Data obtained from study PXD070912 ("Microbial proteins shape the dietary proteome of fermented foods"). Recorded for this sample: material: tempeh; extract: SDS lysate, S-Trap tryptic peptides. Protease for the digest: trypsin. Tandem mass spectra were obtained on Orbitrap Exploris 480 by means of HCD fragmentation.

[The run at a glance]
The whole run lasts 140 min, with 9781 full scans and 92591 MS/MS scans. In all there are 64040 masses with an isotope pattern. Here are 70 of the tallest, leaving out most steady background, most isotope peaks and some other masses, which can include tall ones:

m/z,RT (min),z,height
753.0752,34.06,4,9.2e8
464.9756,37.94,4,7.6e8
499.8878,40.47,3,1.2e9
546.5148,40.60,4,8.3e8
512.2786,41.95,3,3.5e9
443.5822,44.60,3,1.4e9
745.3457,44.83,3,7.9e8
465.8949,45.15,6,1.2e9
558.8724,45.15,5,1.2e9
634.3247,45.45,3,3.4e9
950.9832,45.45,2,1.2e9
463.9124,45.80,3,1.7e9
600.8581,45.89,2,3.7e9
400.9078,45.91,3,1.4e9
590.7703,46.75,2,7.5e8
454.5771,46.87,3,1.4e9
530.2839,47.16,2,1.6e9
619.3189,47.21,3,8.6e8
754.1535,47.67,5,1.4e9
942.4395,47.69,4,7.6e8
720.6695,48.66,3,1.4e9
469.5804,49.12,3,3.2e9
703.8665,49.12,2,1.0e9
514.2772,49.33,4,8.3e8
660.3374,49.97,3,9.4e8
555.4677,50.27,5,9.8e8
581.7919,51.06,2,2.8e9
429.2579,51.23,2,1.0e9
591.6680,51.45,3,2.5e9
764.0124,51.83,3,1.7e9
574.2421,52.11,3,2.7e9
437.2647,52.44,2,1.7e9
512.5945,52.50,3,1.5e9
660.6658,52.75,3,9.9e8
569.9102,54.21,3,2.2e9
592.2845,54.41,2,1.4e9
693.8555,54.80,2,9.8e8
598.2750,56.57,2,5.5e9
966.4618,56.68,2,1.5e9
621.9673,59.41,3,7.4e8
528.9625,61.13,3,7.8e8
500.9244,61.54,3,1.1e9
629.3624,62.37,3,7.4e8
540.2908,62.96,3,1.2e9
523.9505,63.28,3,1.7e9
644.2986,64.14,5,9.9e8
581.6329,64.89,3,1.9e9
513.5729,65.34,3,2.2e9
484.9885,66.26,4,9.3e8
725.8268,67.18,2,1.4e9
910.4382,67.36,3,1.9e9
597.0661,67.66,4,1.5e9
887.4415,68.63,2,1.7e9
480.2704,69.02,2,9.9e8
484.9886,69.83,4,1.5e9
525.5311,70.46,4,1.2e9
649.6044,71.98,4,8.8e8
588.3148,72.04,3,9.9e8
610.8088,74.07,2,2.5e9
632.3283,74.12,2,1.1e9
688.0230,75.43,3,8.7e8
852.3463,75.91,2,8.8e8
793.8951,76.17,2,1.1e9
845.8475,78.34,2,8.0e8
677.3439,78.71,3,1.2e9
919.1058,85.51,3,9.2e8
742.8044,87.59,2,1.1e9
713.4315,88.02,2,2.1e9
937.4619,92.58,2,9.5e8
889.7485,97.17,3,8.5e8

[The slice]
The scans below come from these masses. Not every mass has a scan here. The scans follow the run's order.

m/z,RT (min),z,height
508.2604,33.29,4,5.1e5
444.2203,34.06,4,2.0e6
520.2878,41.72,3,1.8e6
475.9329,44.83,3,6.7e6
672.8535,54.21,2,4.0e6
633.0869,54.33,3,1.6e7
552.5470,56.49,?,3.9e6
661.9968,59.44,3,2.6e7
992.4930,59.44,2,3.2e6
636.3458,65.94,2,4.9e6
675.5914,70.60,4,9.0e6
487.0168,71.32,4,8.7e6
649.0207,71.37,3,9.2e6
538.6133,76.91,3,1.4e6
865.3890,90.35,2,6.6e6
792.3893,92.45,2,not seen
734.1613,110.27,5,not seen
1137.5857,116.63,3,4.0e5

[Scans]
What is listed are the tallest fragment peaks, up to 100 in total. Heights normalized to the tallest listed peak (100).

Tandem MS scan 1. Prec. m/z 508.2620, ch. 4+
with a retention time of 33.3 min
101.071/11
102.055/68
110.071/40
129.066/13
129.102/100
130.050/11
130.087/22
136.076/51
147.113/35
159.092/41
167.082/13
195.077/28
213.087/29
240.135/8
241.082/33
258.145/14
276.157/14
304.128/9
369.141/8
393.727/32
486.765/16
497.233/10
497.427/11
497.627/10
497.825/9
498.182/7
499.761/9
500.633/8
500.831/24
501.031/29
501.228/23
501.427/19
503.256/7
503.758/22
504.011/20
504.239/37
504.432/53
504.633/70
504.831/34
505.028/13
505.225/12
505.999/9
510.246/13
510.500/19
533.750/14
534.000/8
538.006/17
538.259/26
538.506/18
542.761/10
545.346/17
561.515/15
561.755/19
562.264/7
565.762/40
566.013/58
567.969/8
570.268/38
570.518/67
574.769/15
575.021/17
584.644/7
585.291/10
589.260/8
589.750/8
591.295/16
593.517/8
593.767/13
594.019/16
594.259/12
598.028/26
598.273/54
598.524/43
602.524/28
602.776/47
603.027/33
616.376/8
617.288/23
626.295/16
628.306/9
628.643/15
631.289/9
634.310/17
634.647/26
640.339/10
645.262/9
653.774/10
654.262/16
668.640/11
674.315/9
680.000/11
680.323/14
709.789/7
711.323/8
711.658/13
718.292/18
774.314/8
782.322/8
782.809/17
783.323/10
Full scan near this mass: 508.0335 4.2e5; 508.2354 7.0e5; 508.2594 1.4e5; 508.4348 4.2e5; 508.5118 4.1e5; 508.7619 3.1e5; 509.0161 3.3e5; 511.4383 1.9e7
Explained peaks: y1 = 147.113; y5 = 545.346; y6 = 616.376; b11^2 = 626.295; b15^3 = 562.264; b17^3 = 628.643; y1-18 = 129.102; y1-17 = 130.087; b2-18 = 213.087; b11-18^2 = 617.288; a1 = 102.055; p-18^4 = 503.758; Imm-Q = 101.071; Imm-Y = 136.076; p-18^4 13C = 504.011
Peptide: ETKQKAGEYTDYAAQKAK (confidence 90%)

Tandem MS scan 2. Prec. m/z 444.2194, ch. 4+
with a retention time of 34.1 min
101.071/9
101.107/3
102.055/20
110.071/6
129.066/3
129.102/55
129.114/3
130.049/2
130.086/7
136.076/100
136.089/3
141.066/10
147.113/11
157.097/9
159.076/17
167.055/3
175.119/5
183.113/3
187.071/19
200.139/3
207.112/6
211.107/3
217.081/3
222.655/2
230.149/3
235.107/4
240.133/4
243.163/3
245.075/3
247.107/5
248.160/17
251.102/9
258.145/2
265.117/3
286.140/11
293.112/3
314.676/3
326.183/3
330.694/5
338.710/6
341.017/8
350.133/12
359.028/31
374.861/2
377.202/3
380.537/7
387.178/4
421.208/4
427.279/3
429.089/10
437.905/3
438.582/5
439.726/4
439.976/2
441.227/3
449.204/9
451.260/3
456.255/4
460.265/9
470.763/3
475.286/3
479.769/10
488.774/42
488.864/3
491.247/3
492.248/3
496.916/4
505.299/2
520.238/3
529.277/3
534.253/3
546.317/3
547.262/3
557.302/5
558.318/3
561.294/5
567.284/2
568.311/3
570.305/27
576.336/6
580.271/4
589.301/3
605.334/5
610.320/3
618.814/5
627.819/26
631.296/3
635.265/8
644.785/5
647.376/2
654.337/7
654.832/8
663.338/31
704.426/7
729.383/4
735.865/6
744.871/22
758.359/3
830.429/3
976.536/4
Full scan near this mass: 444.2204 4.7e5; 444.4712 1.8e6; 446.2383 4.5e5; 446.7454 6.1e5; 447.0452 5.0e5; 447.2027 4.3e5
Explained peaks: y1 = 147.113; y2 = 248.160; y3 = 377.202; y4 = 505.299; y5 = 576.336; y6 = 704.426; y8^2 = 460.265; y9 = 976.536; y9^2 = 488.774; y9^3 = 326.183; y10^2 = 570.305; y10^3 = 380.537; y11^2 = 627.819; y12^2 = 663.338; y13^2 = 744.871; y13^3 = 496.916; b2 = 157.097; b3 = 286.140; b4 = 449.204; b5 = 520.238; b6 = 635.265; y1-17 = 130.086; y2-18 = 230.149; y5-18 = 558.318; y8-18^2 = 451.260; y9-18^2 = 479.769; y10-18^2 = 561.294; y11-18^2 = 618.814; y12-18^2 = 654.337; y12-17^2 = 654.832; y13-18^2 = 735.865; a2 = 129.102; a3 = 258.145; a4 = 421.208; a5 = 492.248; GE-28 internal = 159.076; GE internal = 187.071; KA internal = 200.139; YA-28 internal = 207.112; YA internal = 235.107; EY-28 internal = 265.117; EY internal = 293.112; GEY internal = 350.133; Imm-Q = 101.071; Imm-K = 101.107; Imm-E = 102.055; Imm-Y = 136.076
Peptide: VGEYADYGSQKAKETK (confidence 99%)

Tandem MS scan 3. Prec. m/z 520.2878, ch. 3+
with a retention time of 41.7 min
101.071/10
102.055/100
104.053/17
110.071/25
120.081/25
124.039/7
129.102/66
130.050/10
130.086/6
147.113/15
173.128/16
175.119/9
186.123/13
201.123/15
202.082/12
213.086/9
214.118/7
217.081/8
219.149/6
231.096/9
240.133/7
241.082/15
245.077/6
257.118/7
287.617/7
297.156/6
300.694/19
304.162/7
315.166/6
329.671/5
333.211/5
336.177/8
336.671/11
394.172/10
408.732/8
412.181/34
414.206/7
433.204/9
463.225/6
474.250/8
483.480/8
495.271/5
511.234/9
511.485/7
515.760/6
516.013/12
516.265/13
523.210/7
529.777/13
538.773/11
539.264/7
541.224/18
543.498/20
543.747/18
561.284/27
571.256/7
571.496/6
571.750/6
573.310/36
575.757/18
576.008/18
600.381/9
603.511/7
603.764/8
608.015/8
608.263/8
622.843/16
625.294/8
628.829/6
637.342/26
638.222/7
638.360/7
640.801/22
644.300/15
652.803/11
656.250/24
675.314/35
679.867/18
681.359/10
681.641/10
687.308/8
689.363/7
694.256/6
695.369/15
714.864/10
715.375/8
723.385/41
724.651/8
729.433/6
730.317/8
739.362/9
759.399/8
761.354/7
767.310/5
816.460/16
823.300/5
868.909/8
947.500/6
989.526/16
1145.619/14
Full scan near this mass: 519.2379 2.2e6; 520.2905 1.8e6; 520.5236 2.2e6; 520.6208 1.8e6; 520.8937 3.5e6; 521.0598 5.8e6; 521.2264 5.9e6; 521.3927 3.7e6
Explained peaks: y1 = 147.113; y3 = 333.211; y9 = 989.526; y9^2 = 495.271; y11 = 1145.619; y11^2 = 573.310; y12^2 = 622.843; y13^2 = 679.867; y14^2 = 723.385; b2 = 201.123; b3 = 315.166; y1-18 = 129.102; y1-17 = 130.086; y6-17 = 600.381; y6-17^2 = 300.694; y14-17^2 = 714.864; b3-18 = 297.156; b7-18 = 681.359; a2 = 173.128; Imm-Q = 101.071; Imm-E = 102.055
Peptide: ISNVGVEQDKGVSVK (confidence 99%)

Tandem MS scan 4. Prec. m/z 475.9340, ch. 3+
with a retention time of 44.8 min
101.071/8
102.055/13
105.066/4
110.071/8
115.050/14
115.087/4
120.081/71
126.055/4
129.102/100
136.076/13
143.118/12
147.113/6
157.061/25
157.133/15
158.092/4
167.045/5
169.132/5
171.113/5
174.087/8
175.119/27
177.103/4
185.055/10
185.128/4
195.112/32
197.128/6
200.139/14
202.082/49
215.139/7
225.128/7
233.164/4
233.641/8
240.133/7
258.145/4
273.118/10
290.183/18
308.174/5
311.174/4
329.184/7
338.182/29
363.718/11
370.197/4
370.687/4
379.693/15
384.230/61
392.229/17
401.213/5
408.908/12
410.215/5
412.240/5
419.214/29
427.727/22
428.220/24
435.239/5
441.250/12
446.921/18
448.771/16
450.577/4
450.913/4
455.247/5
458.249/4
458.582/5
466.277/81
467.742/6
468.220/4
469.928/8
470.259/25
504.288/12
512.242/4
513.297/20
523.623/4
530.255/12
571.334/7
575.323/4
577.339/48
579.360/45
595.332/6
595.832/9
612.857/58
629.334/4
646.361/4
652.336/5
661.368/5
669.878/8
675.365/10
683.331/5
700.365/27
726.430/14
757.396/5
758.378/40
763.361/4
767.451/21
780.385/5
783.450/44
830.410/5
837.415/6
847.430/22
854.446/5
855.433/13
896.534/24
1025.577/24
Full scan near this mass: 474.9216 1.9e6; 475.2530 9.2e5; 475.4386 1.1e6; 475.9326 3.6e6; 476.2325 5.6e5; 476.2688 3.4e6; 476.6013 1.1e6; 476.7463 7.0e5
Explained peaks: y1 = 175.119; y2 = 338.182; y3 = 466.277; y3^2 = 233.641; y4 = 579.360; y4^2 = 290.183; y5 = 726.430; y5^2 = 363.718; y6 = 783.450; y6^2 = 392.229; y7 = 896.534; y7^2 = 448.771; y8 = 1025.577; y8^2 = 513.297; y9^2 = 577.339; y10^2 = 612.857; y10^3 = 408.908; y11^2 = 669.878; y11^3 = 446.921; b2 = 202.082; b3 = 273.118; b4 = 401.213; b5 = 530.255; b7 = 700.365; b8 = 847.430; y1-17 = 158.092; y3-17^2 = 225.128; y8-18^2 = 504.288; y11-17^2 = 661.368; b2-17 = 185.055; b5-18 = 512.242; b7-17 = 683.331; b8-17 = 830.410; a2 = 174.087; p-18^3 = 469.928; p-17^3 = 470.259; IG-28 internal = 143.118; IG internal = 171.113; AK internal = 200.139; KE-18 internal = 240.133; KE internal = 258.145; AKE-18 internal = 311.174; AKE internal = 329.184; Imm-E = 102.055; Imm-F = 120.081; Imm-Y = 136.076
Peptide: SNAKEIGFIKYR (confidence 99%)

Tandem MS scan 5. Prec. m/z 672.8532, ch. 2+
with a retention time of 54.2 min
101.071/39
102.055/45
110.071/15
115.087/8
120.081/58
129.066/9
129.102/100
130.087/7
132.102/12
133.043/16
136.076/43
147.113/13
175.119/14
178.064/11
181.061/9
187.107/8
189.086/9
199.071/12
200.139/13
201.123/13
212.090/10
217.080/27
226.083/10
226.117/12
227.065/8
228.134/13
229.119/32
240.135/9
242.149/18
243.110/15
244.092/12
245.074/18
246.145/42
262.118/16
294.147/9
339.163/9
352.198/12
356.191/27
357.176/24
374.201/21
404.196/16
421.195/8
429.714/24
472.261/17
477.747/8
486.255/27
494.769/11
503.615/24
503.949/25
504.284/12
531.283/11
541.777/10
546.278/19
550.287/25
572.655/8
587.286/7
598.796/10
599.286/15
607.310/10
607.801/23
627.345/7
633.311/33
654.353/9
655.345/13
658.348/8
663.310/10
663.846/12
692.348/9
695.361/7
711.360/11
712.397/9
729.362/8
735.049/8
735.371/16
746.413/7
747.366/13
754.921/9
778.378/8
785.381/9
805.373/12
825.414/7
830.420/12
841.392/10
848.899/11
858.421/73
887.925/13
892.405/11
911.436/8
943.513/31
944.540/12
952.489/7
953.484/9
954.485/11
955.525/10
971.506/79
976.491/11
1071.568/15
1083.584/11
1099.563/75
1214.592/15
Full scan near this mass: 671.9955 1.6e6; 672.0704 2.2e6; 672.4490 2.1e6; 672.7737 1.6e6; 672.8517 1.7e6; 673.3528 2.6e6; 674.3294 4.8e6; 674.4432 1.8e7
Explained peaks: y1 = 132.102; y2 = 246.145; y3 = 374.201; y6 = 712.397; y8 = 955.525; y9 = 1083.584; b2 = 262.118; b4 = 546.278; b5 = 633.311; b7 = 858.421; b7^2 = 429.714; b8 = 971.506; b8^2 = 486.255; b9 = 1099.563; b9^2 = 550.287; b10^2 = 607.310; y2-18 = 228.134; y2-17 = 229.119; y3-18 = 356.191; y3-17 = 357.176; b7-17 = 841.392; b8-17 = 954.485; b8-17^2 = 477.747; b9-17^2 = 541.777; b10-17^2 = 598.796; a7 = 830.420; a8 = 943.513; a9 = 1071.568; p-18^2 = 663.846; Imm-Q = 101.071; Imm-F = 120.081
Peptide: FNQRSPQLQNL (confidence 99%)

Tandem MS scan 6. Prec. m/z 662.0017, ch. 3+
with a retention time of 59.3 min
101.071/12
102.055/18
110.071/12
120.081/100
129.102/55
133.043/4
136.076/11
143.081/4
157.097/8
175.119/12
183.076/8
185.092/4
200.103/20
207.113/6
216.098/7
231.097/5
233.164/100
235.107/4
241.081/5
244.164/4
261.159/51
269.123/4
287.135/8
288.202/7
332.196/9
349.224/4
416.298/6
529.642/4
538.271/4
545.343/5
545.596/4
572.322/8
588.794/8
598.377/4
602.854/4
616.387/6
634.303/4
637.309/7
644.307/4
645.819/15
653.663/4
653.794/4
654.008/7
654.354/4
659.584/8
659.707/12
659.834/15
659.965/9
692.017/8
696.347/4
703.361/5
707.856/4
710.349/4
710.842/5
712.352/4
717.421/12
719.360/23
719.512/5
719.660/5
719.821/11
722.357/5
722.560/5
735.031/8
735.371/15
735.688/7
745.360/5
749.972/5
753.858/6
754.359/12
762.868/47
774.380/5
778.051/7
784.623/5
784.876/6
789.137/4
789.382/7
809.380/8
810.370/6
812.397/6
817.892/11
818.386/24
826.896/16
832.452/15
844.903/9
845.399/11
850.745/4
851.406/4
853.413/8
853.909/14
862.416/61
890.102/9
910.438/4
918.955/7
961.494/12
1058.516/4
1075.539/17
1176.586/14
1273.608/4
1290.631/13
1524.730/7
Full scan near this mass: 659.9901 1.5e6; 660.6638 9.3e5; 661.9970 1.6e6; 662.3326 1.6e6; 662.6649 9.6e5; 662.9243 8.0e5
Explained peaks: y1 = 175.119; y2 = 288.202; y3 = 416.298; y4 = 545.343; y6 = 717.421; y7 = 832.452; y8 = 961.494; y9 = 1075.539; y9^2 = 538.271; y10 = 1176.586; y10^2 = 588.794; y11 = 1290.631; y11^2 = 645.819; y12^2 = 719.360; y13 = 1524.730; y13^2 = 762.868; y14^2 = 826.896; y15^2 = 862.416; y16^2 = 918.955; b2 = 261.159; b3 = 332.196; y9-17 = 1058.516; y11-17 = 1273.608; y11-17^2 = 637.309; y12-18^2 = 710.349; y12-17^2 = 710.842; y13-18^2 = 753.858; y13-17^2 = 754.359; y14-18^2 = 817.892; y14-17^2 = 818.386; y15-18^2 = 853.413; y15-17^2 = 853.909; y16-17^2 = 910.438; a2 = 233.164; AQ internal = 200.103; SF-28 internal = 207.113; QS internal = 216.098; SF internal = 235.107; AQS-18 internal = 269.123; AQS internal = 287.135; Imm-Q = 101.071; Imm-E = 102.055; Imm-F = 120.081
Peptide: FLAQSFNTNEDTAEKLR (confidence 90%)

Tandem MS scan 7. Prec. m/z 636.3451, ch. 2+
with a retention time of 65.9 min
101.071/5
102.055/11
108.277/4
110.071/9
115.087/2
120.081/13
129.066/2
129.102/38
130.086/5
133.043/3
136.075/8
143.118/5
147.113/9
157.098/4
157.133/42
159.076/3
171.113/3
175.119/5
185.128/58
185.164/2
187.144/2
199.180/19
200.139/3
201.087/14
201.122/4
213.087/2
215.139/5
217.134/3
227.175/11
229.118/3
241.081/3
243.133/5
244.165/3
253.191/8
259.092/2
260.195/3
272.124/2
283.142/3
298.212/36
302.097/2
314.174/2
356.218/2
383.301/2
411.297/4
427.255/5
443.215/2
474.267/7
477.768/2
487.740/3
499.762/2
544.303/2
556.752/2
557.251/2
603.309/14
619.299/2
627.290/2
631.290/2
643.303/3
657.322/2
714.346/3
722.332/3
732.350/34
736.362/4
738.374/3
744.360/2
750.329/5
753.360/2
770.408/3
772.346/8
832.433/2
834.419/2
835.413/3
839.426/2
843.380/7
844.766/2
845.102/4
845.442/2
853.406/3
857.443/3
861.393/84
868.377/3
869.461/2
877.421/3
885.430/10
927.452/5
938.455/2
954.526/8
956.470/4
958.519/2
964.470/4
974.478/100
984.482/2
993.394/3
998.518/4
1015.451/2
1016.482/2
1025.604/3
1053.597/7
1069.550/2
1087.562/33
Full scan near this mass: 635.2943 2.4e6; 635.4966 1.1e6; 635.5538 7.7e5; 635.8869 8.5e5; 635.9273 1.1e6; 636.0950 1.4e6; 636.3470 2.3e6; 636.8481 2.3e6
Explained peaks: y4 = 474.267; y5 = 603.309; y6 = 732.350; y7 = 861.393; y8 = 974.478; y8^2 = 487.740; y9 = 1087.562; b2 = 185.128; b3 = 298.212; b4 = 411.297; b8 = 954.526; b8^2 = 477.768; b9 = 1053.597; y2-18 = 201.087; y6-18 = 714.346; y7-18 = 843.380; y8-18 = 956.470; y9-18 = 1069.550; a2 = 157.133; a4 = 383.301; a9 = 1025.604; LI-28 internal = 199.180; VE-28 internal = 201.122; LE-28 internal = 215.139; LI internal = 227.175; VE internal = 229.118; EE-18 internal = 241.081; LE internal = 243.133; EE internal = 259.092; ILE internal = 356.218; Imm-E = 102.055
Peptide: ALILEEERVEA (confidence 99%)

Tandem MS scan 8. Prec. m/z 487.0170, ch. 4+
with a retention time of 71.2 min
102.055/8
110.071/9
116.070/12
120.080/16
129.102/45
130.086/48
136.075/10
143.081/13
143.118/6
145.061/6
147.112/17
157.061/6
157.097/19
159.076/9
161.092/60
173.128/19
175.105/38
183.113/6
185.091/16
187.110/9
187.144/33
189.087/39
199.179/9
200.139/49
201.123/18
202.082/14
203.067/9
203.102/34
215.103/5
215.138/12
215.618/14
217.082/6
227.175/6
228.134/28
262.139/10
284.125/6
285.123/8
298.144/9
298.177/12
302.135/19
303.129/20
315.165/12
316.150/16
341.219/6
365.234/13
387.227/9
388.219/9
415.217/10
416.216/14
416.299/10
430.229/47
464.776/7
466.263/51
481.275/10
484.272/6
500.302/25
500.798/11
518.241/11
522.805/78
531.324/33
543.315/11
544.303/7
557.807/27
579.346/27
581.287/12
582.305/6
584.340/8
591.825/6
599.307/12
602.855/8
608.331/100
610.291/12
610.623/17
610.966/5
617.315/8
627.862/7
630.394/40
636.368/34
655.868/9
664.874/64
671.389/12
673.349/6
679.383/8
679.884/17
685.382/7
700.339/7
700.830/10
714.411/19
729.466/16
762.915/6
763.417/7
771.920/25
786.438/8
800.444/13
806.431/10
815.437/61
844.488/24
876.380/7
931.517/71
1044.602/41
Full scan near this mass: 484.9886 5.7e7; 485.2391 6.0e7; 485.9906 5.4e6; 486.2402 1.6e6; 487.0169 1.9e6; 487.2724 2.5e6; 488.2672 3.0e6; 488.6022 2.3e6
Explained peaks: y1 = 147.112; y2 = 262.139; y4 = 430.229; y4^2 = 215.618; y5 = 543.315; y7 = 800.444; y8^2 = 464.776; y10^2 = 557.807; y11^2 = 608.331; y12^2 = 664.874; y13^2 = 714.411; y14^2 = 771.920; y15^2 = 815.437; b2 = 203.102; b5 = 518.241; b6 = 617.315; y1-18 = 129.102; y1-17 = 130.086; y3-18 = 315.165; y3-17 = 316.150; y12-18^2 = 655.868; y14-18^2 = 762.915; y15-18^2 = 806.431; b2-18 = 185.091; b3-18 = 298.177; b6-18 = 599.307; a2 = 175.105; PAD internal = 284.125; SDV internal = 302.135; LSDV internal = 415.217; TDAK internal = 416.216; Imm-E = 102.055; y14-18^2 13C = 763.417
Peptide: TTLSDVLTDAKEKLPADK (confidence 99%)

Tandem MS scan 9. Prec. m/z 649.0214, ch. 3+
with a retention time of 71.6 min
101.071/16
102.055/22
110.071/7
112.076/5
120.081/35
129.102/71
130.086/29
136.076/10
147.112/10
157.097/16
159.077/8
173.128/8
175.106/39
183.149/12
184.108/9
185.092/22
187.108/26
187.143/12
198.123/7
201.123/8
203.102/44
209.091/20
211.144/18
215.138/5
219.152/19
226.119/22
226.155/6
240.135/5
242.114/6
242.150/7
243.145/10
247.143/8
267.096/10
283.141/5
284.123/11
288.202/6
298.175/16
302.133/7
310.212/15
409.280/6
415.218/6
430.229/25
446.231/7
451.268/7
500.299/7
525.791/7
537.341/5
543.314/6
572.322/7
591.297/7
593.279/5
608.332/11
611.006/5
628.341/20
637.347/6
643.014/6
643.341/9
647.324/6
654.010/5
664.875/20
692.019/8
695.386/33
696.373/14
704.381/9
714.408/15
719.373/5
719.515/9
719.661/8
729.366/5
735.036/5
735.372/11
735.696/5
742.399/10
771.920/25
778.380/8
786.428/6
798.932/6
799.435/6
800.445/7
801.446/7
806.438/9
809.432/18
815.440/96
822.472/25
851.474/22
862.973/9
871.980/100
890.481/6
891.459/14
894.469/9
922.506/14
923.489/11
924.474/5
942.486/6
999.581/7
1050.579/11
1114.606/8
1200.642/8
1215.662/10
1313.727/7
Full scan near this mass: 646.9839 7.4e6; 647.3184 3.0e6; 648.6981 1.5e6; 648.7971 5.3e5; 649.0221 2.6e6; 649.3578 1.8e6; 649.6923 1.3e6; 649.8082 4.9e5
Same neutral mass as scan 8, at another charge and at about the same time. Shared peaks include that scan's y4, y5, y7, y11^2, y12^2, y13^2, y14^2 and y15^2.
Explained peaks: y1 = 147.112; y4 = 430.229; y5 = 543.314; y7 = 800.445; y9 = 999.581; y9^2 = 500.299; y10 = 1114.606; y11 = 1215.662; y11^2 = 608.332; y12^2 = 664.875; y13^2 = 714.408; y14^2 = 771.920; y15^2 = 815.440; y16^2 = 871.980; y17^2 = 922.506; b2 = 203.102; y1-18 = 129.102; y1-17 = 130.086; y15-18^2 = 806.438; y16-18^2 = 862.973; b2-18 = 185.092; b3-18 = 298.175; b17-17^2 = 891.459; a2 = 175.106; p-18^3 = 643.014; p-17^3 = 643.341; LS-28 internal = 173.128; LP-28 internal = 183.149; TL-28 internal = 187.143; LS internal = 201.123; LP internal = 211.144; TL internal = 215.138; PAD internal = 284.123; SDV internal = 302.133; LSDV internal = 415.218; Imm-E = 102.055; y7 13C = 801.446
Peptide: TTLSDVLTDAKEKLPADK (confidence 99%)

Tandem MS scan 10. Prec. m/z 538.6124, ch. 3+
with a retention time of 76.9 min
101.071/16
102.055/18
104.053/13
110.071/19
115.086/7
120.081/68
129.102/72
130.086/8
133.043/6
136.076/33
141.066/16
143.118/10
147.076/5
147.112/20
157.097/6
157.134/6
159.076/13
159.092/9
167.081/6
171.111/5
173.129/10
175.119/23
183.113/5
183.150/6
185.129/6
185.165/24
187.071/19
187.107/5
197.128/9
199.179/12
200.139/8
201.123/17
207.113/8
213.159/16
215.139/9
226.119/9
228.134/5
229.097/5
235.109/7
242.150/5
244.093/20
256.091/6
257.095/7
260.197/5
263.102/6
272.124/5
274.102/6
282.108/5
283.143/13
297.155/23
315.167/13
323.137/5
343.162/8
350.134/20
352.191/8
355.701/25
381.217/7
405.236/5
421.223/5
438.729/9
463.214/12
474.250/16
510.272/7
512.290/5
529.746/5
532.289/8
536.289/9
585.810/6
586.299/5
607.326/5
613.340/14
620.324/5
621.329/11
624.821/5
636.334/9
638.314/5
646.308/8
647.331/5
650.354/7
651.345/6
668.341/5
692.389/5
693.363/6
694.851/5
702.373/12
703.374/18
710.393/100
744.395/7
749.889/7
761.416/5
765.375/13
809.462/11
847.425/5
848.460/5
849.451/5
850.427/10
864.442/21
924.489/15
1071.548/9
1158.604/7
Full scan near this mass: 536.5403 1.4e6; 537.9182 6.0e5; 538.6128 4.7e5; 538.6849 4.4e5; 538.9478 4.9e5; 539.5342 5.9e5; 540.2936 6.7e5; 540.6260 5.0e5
Explained peaks: y1 = 175.119; y4 = 512.290; y5 = 613.340; y6 = 710.393; y6^2 = 355.701; y7 = 809.462; y7^2 = 405.236; y8 = 924.489; y9 = 1071.548; y9^2 = 536.289; y10 = 1158.604; y11^2 = 636.334; b2 = 187.071; b3 = 244.093; b4 = 343.162; y6-18 = 692.389; y6-17 = 693.363; a2 = 159.076; a4 = 315.167; DGV internal = 272.124; SFD internal = 350.134; Imm-H = 110.071; Imm-F = 120.081
Peptide: ADGVLSFDVPTSLHR (confidence 99%)

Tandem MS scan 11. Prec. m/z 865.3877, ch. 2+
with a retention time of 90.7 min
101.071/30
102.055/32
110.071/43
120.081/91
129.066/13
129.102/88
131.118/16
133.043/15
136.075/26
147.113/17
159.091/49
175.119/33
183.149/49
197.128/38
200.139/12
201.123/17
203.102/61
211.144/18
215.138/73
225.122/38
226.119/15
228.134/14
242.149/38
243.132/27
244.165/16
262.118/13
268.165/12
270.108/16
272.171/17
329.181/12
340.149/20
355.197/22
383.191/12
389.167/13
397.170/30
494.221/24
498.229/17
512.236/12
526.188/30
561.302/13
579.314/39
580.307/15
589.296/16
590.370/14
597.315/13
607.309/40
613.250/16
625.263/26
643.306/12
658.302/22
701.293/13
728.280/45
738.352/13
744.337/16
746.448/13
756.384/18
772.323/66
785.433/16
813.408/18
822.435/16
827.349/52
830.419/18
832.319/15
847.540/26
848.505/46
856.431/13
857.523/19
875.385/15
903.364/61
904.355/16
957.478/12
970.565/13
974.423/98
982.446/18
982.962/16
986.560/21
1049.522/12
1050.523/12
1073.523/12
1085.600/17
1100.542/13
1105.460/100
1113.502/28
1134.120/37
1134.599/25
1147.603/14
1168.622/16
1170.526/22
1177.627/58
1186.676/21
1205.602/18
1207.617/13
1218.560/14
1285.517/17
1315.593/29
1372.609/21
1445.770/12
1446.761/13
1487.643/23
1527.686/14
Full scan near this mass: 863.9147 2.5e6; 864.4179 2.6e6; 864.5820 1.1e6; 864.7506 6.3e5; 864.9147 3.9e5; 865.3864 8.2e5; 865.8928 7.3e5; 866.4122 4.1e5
Explained peaks: y2 = 203.102; y5 = 498.229; y6 = 613.250; y7 = 728.280; y8 = 827.349; y9 = 974.423; y10 = 1105.460; y11 = 1218.560; y12 = 1315.593; y12^2 = 658.302; y13 = 1372.609; y14 = 1487.643; y14^2 = 744.337; b2 = 243.132; b5 = 512.236; b14 = 1527.686; b2-18 = 225.122; b3-18 = 340.149; b4-18 = 397.170; b5-18 = 494.221; b6-18 = 607.309; b7-18 = 738.352; a1 = 102.055; a2 = 215.138; GPI internal = 268.165; DGP internal = 270.108; LDGP internal = 383.191; Imm-H = 110.071; Imm-F = 120.081
Peptide: ELDGPIMFVDDSHAPS (confidence 99%)

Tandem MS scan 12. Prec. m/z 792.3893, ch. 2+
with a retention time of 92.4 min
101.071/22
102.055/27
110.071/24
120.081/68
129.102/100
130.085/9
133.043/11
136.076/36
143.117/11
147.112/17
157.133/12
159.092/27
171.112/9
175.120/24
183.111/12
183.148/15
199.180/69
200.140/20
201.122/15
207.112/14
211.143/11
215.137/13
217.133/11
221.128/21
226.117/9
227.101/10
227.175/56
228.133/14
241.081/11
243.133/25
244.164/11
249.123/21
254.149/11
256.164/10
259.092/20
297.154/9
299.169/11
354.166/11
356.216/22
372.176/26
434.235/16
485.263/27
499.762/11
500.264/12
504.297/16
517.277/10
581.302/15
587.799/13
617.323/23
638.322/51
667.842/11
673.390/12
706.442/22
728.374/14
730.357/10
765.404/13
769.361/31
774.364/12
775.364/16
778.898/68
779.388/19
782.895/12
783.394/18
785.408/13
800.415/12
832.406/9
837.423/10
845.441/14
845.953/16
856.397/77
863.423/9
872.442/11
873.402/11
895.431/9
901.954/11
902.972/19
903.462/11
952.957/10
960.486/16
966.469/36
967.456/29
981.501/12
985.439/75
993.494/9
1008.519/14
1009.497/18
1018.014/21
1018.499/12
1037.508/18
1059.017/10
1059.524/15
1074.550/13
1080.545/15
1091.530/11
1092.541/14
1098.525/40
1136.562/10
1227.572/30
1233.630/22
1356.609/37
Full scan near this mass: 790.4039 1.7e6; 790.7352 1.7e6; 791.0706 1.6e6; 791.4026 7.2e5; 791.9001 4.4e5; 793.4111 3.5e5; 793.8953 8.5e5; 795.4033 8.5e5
Explained peaks: y1 = 175.120; y4 = 434.235; y5 = 581.302; y6 = 638.322; y7 = 769.361; y8 = 856.397; y9 = 985.439; y10 = 1098.525; y11 = 1227.572; y12 = 1356.609; b2 = 227.175; b3 = 356.216; b4 = 485.263; a2 = 199.180; p-18^2 = 782.895; LEE-18 internal = 354.166; LEE internal = 372.176; Imm-E = 102.055; Imm-F = 120.081; p-18^2 13C = 783.394
Peptide: LLEELESMGFSTAR via the M+1 peak (confidence 99%)

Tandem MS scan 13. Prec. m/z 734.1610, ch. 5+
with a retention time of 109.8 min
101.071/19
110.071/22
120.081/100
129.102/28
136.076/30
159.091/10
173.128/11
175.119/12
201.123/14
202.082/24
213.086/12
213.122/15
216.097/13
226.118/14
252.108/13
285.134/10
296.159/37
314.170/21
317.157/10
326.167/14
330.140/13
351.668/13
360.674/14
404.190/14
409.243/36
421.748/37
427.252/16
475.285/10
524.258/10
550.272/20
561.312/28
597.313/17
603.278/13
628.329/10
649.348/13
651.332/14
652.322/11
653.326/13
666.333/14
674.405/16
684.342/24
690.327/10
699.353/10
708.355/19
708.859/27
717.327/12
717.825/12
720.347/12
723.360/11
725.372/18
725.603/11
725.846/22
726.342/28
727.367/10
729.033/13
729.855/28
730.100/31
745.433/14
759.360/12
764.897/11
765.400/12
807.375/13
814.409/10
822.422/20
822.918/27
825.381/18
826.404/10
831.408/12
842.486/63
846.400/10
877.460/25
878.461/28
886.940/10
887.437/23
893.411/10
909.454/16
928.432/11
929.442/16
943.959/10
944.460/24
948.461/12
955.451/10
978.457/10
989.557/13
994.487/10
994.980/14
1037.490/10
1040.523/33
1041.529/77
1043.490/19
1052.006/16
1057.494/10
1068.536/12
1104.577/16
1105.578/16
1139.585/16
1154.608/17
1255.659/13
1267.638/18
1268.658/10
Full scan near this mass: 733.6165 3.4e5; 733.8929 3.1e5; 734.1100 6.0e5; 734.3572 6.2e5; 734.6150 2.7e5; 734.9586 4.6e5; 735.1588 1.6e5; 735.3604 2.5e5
Explained peaks: -
Peptide: unknown

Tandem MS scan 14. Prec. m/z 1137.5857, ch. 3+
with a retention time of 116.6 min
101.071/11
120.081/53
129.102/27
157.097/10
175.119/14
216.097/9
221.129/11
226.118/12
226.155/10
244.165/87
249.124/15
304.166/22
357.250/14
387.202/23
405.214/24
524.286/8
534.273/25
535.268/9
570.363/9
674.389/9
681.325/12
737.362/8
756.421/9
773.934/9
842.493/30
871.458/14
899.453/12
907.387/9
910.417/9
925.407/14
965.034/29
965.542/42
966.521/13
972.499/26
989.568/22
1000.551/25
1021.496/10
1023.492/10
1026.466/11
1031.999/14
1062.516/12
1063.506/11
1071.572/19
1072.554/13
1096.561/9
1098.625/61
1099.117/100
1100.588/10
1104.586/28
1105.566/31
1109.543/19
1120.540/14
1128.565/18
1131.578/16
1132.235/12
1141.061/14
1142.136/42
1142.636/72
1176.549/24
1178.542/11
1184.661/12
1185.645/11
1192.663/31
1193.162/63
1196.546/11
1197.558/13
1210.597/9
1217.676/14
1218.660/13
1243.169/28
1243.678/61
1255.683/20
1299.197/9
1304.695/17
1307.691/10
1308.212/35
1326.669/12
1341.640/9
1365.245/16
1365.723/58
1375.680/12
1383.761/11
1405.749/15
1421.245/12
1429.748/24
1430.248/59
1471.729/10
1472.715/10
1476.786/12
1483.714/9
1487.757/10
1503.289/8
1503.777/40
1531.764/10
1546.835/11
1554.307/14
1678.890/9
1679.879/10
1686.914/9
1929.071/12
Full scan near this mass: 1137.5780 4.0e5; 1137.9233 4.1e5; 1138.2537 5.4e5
Explained peaks: y2 = 244.165; y3 = 357.250; y5 = 570.363; y7 = 756.421; y8 = 871.458; y9 = 972.499; y10 = 1071.572; y11 = 1184.661; y12 = 1255.683; y13 = 1383.761; y14 = 1546.835; y14^2 = 773.934; y18 = 1929.071; y18^2 = 965.034; y19^2 = 1000.551; y21^2 = 1098.625; y22^2 = 1142.136; y23^2 = 1192.663; y24^2 = 1243.169; y25^2 = 1307.691; y27^2 = 1429.748; y28^2 = 1503.289; b2 = 157.097; b3 = 304.166; b4 = 405.214; b6 = 681.325; b8 = 925.407; y2-18 = 226.155; y25-17^2 = 1299.197; y27-17^2 = 1421.245; b4-18 = 387.202; b5-18 = 534.273; b8-18 = 907.387; a2 = 129.102; p-17^3 = 1131.578; PATLYK internal = 674.389; Imm-F = 120.081; y18^2 13C = 965.542; y22^2 13C = 1142.636; y23^2 13C = 1193.162; y24^2 13C = 1243.678; y27^2 13C = 1430.248
Peptide: GVFTFEDETTSPVAPATLYKALVTDADNVIPK via the M+1 peak (confidence 99%)

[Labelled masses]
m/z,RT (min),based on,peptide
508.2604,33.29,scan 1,ETKQKAGEYTDYAAQKAK
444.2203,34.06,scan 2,VGEYADYGSQKAKETK
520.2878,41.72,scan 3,ISNVGVEQDKGVSVK
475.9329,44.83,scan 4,SNAKEIGFIKYR
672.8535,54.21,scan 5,FNQRSPQLQNL
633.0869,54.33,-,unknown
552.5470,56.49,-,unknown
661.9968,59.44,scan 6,FLAQSFNTNEDTAEKLR
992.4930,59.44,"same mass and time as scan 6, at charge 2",FLAQSFNTNEDTAEKLR
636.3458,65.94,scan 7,ALILEEERVEA
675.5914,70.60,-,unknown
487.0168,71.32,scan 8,TTLSDVLTDAKEKLPADK
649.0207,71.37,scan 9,TTLSDVLTDAKEKLPADK
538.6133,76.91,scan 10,ADGVLSFDVPTSLHR
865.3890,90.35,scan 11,ELDGPIMFVDDSHAPS
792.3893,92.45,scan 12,LLEELESMGFSTAR via the M+1 peak
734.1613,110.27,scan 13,unknown
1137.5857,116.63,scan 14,GVFTFEDETTSPVAPATLYKALVTDADNVIPK via the M+1 peak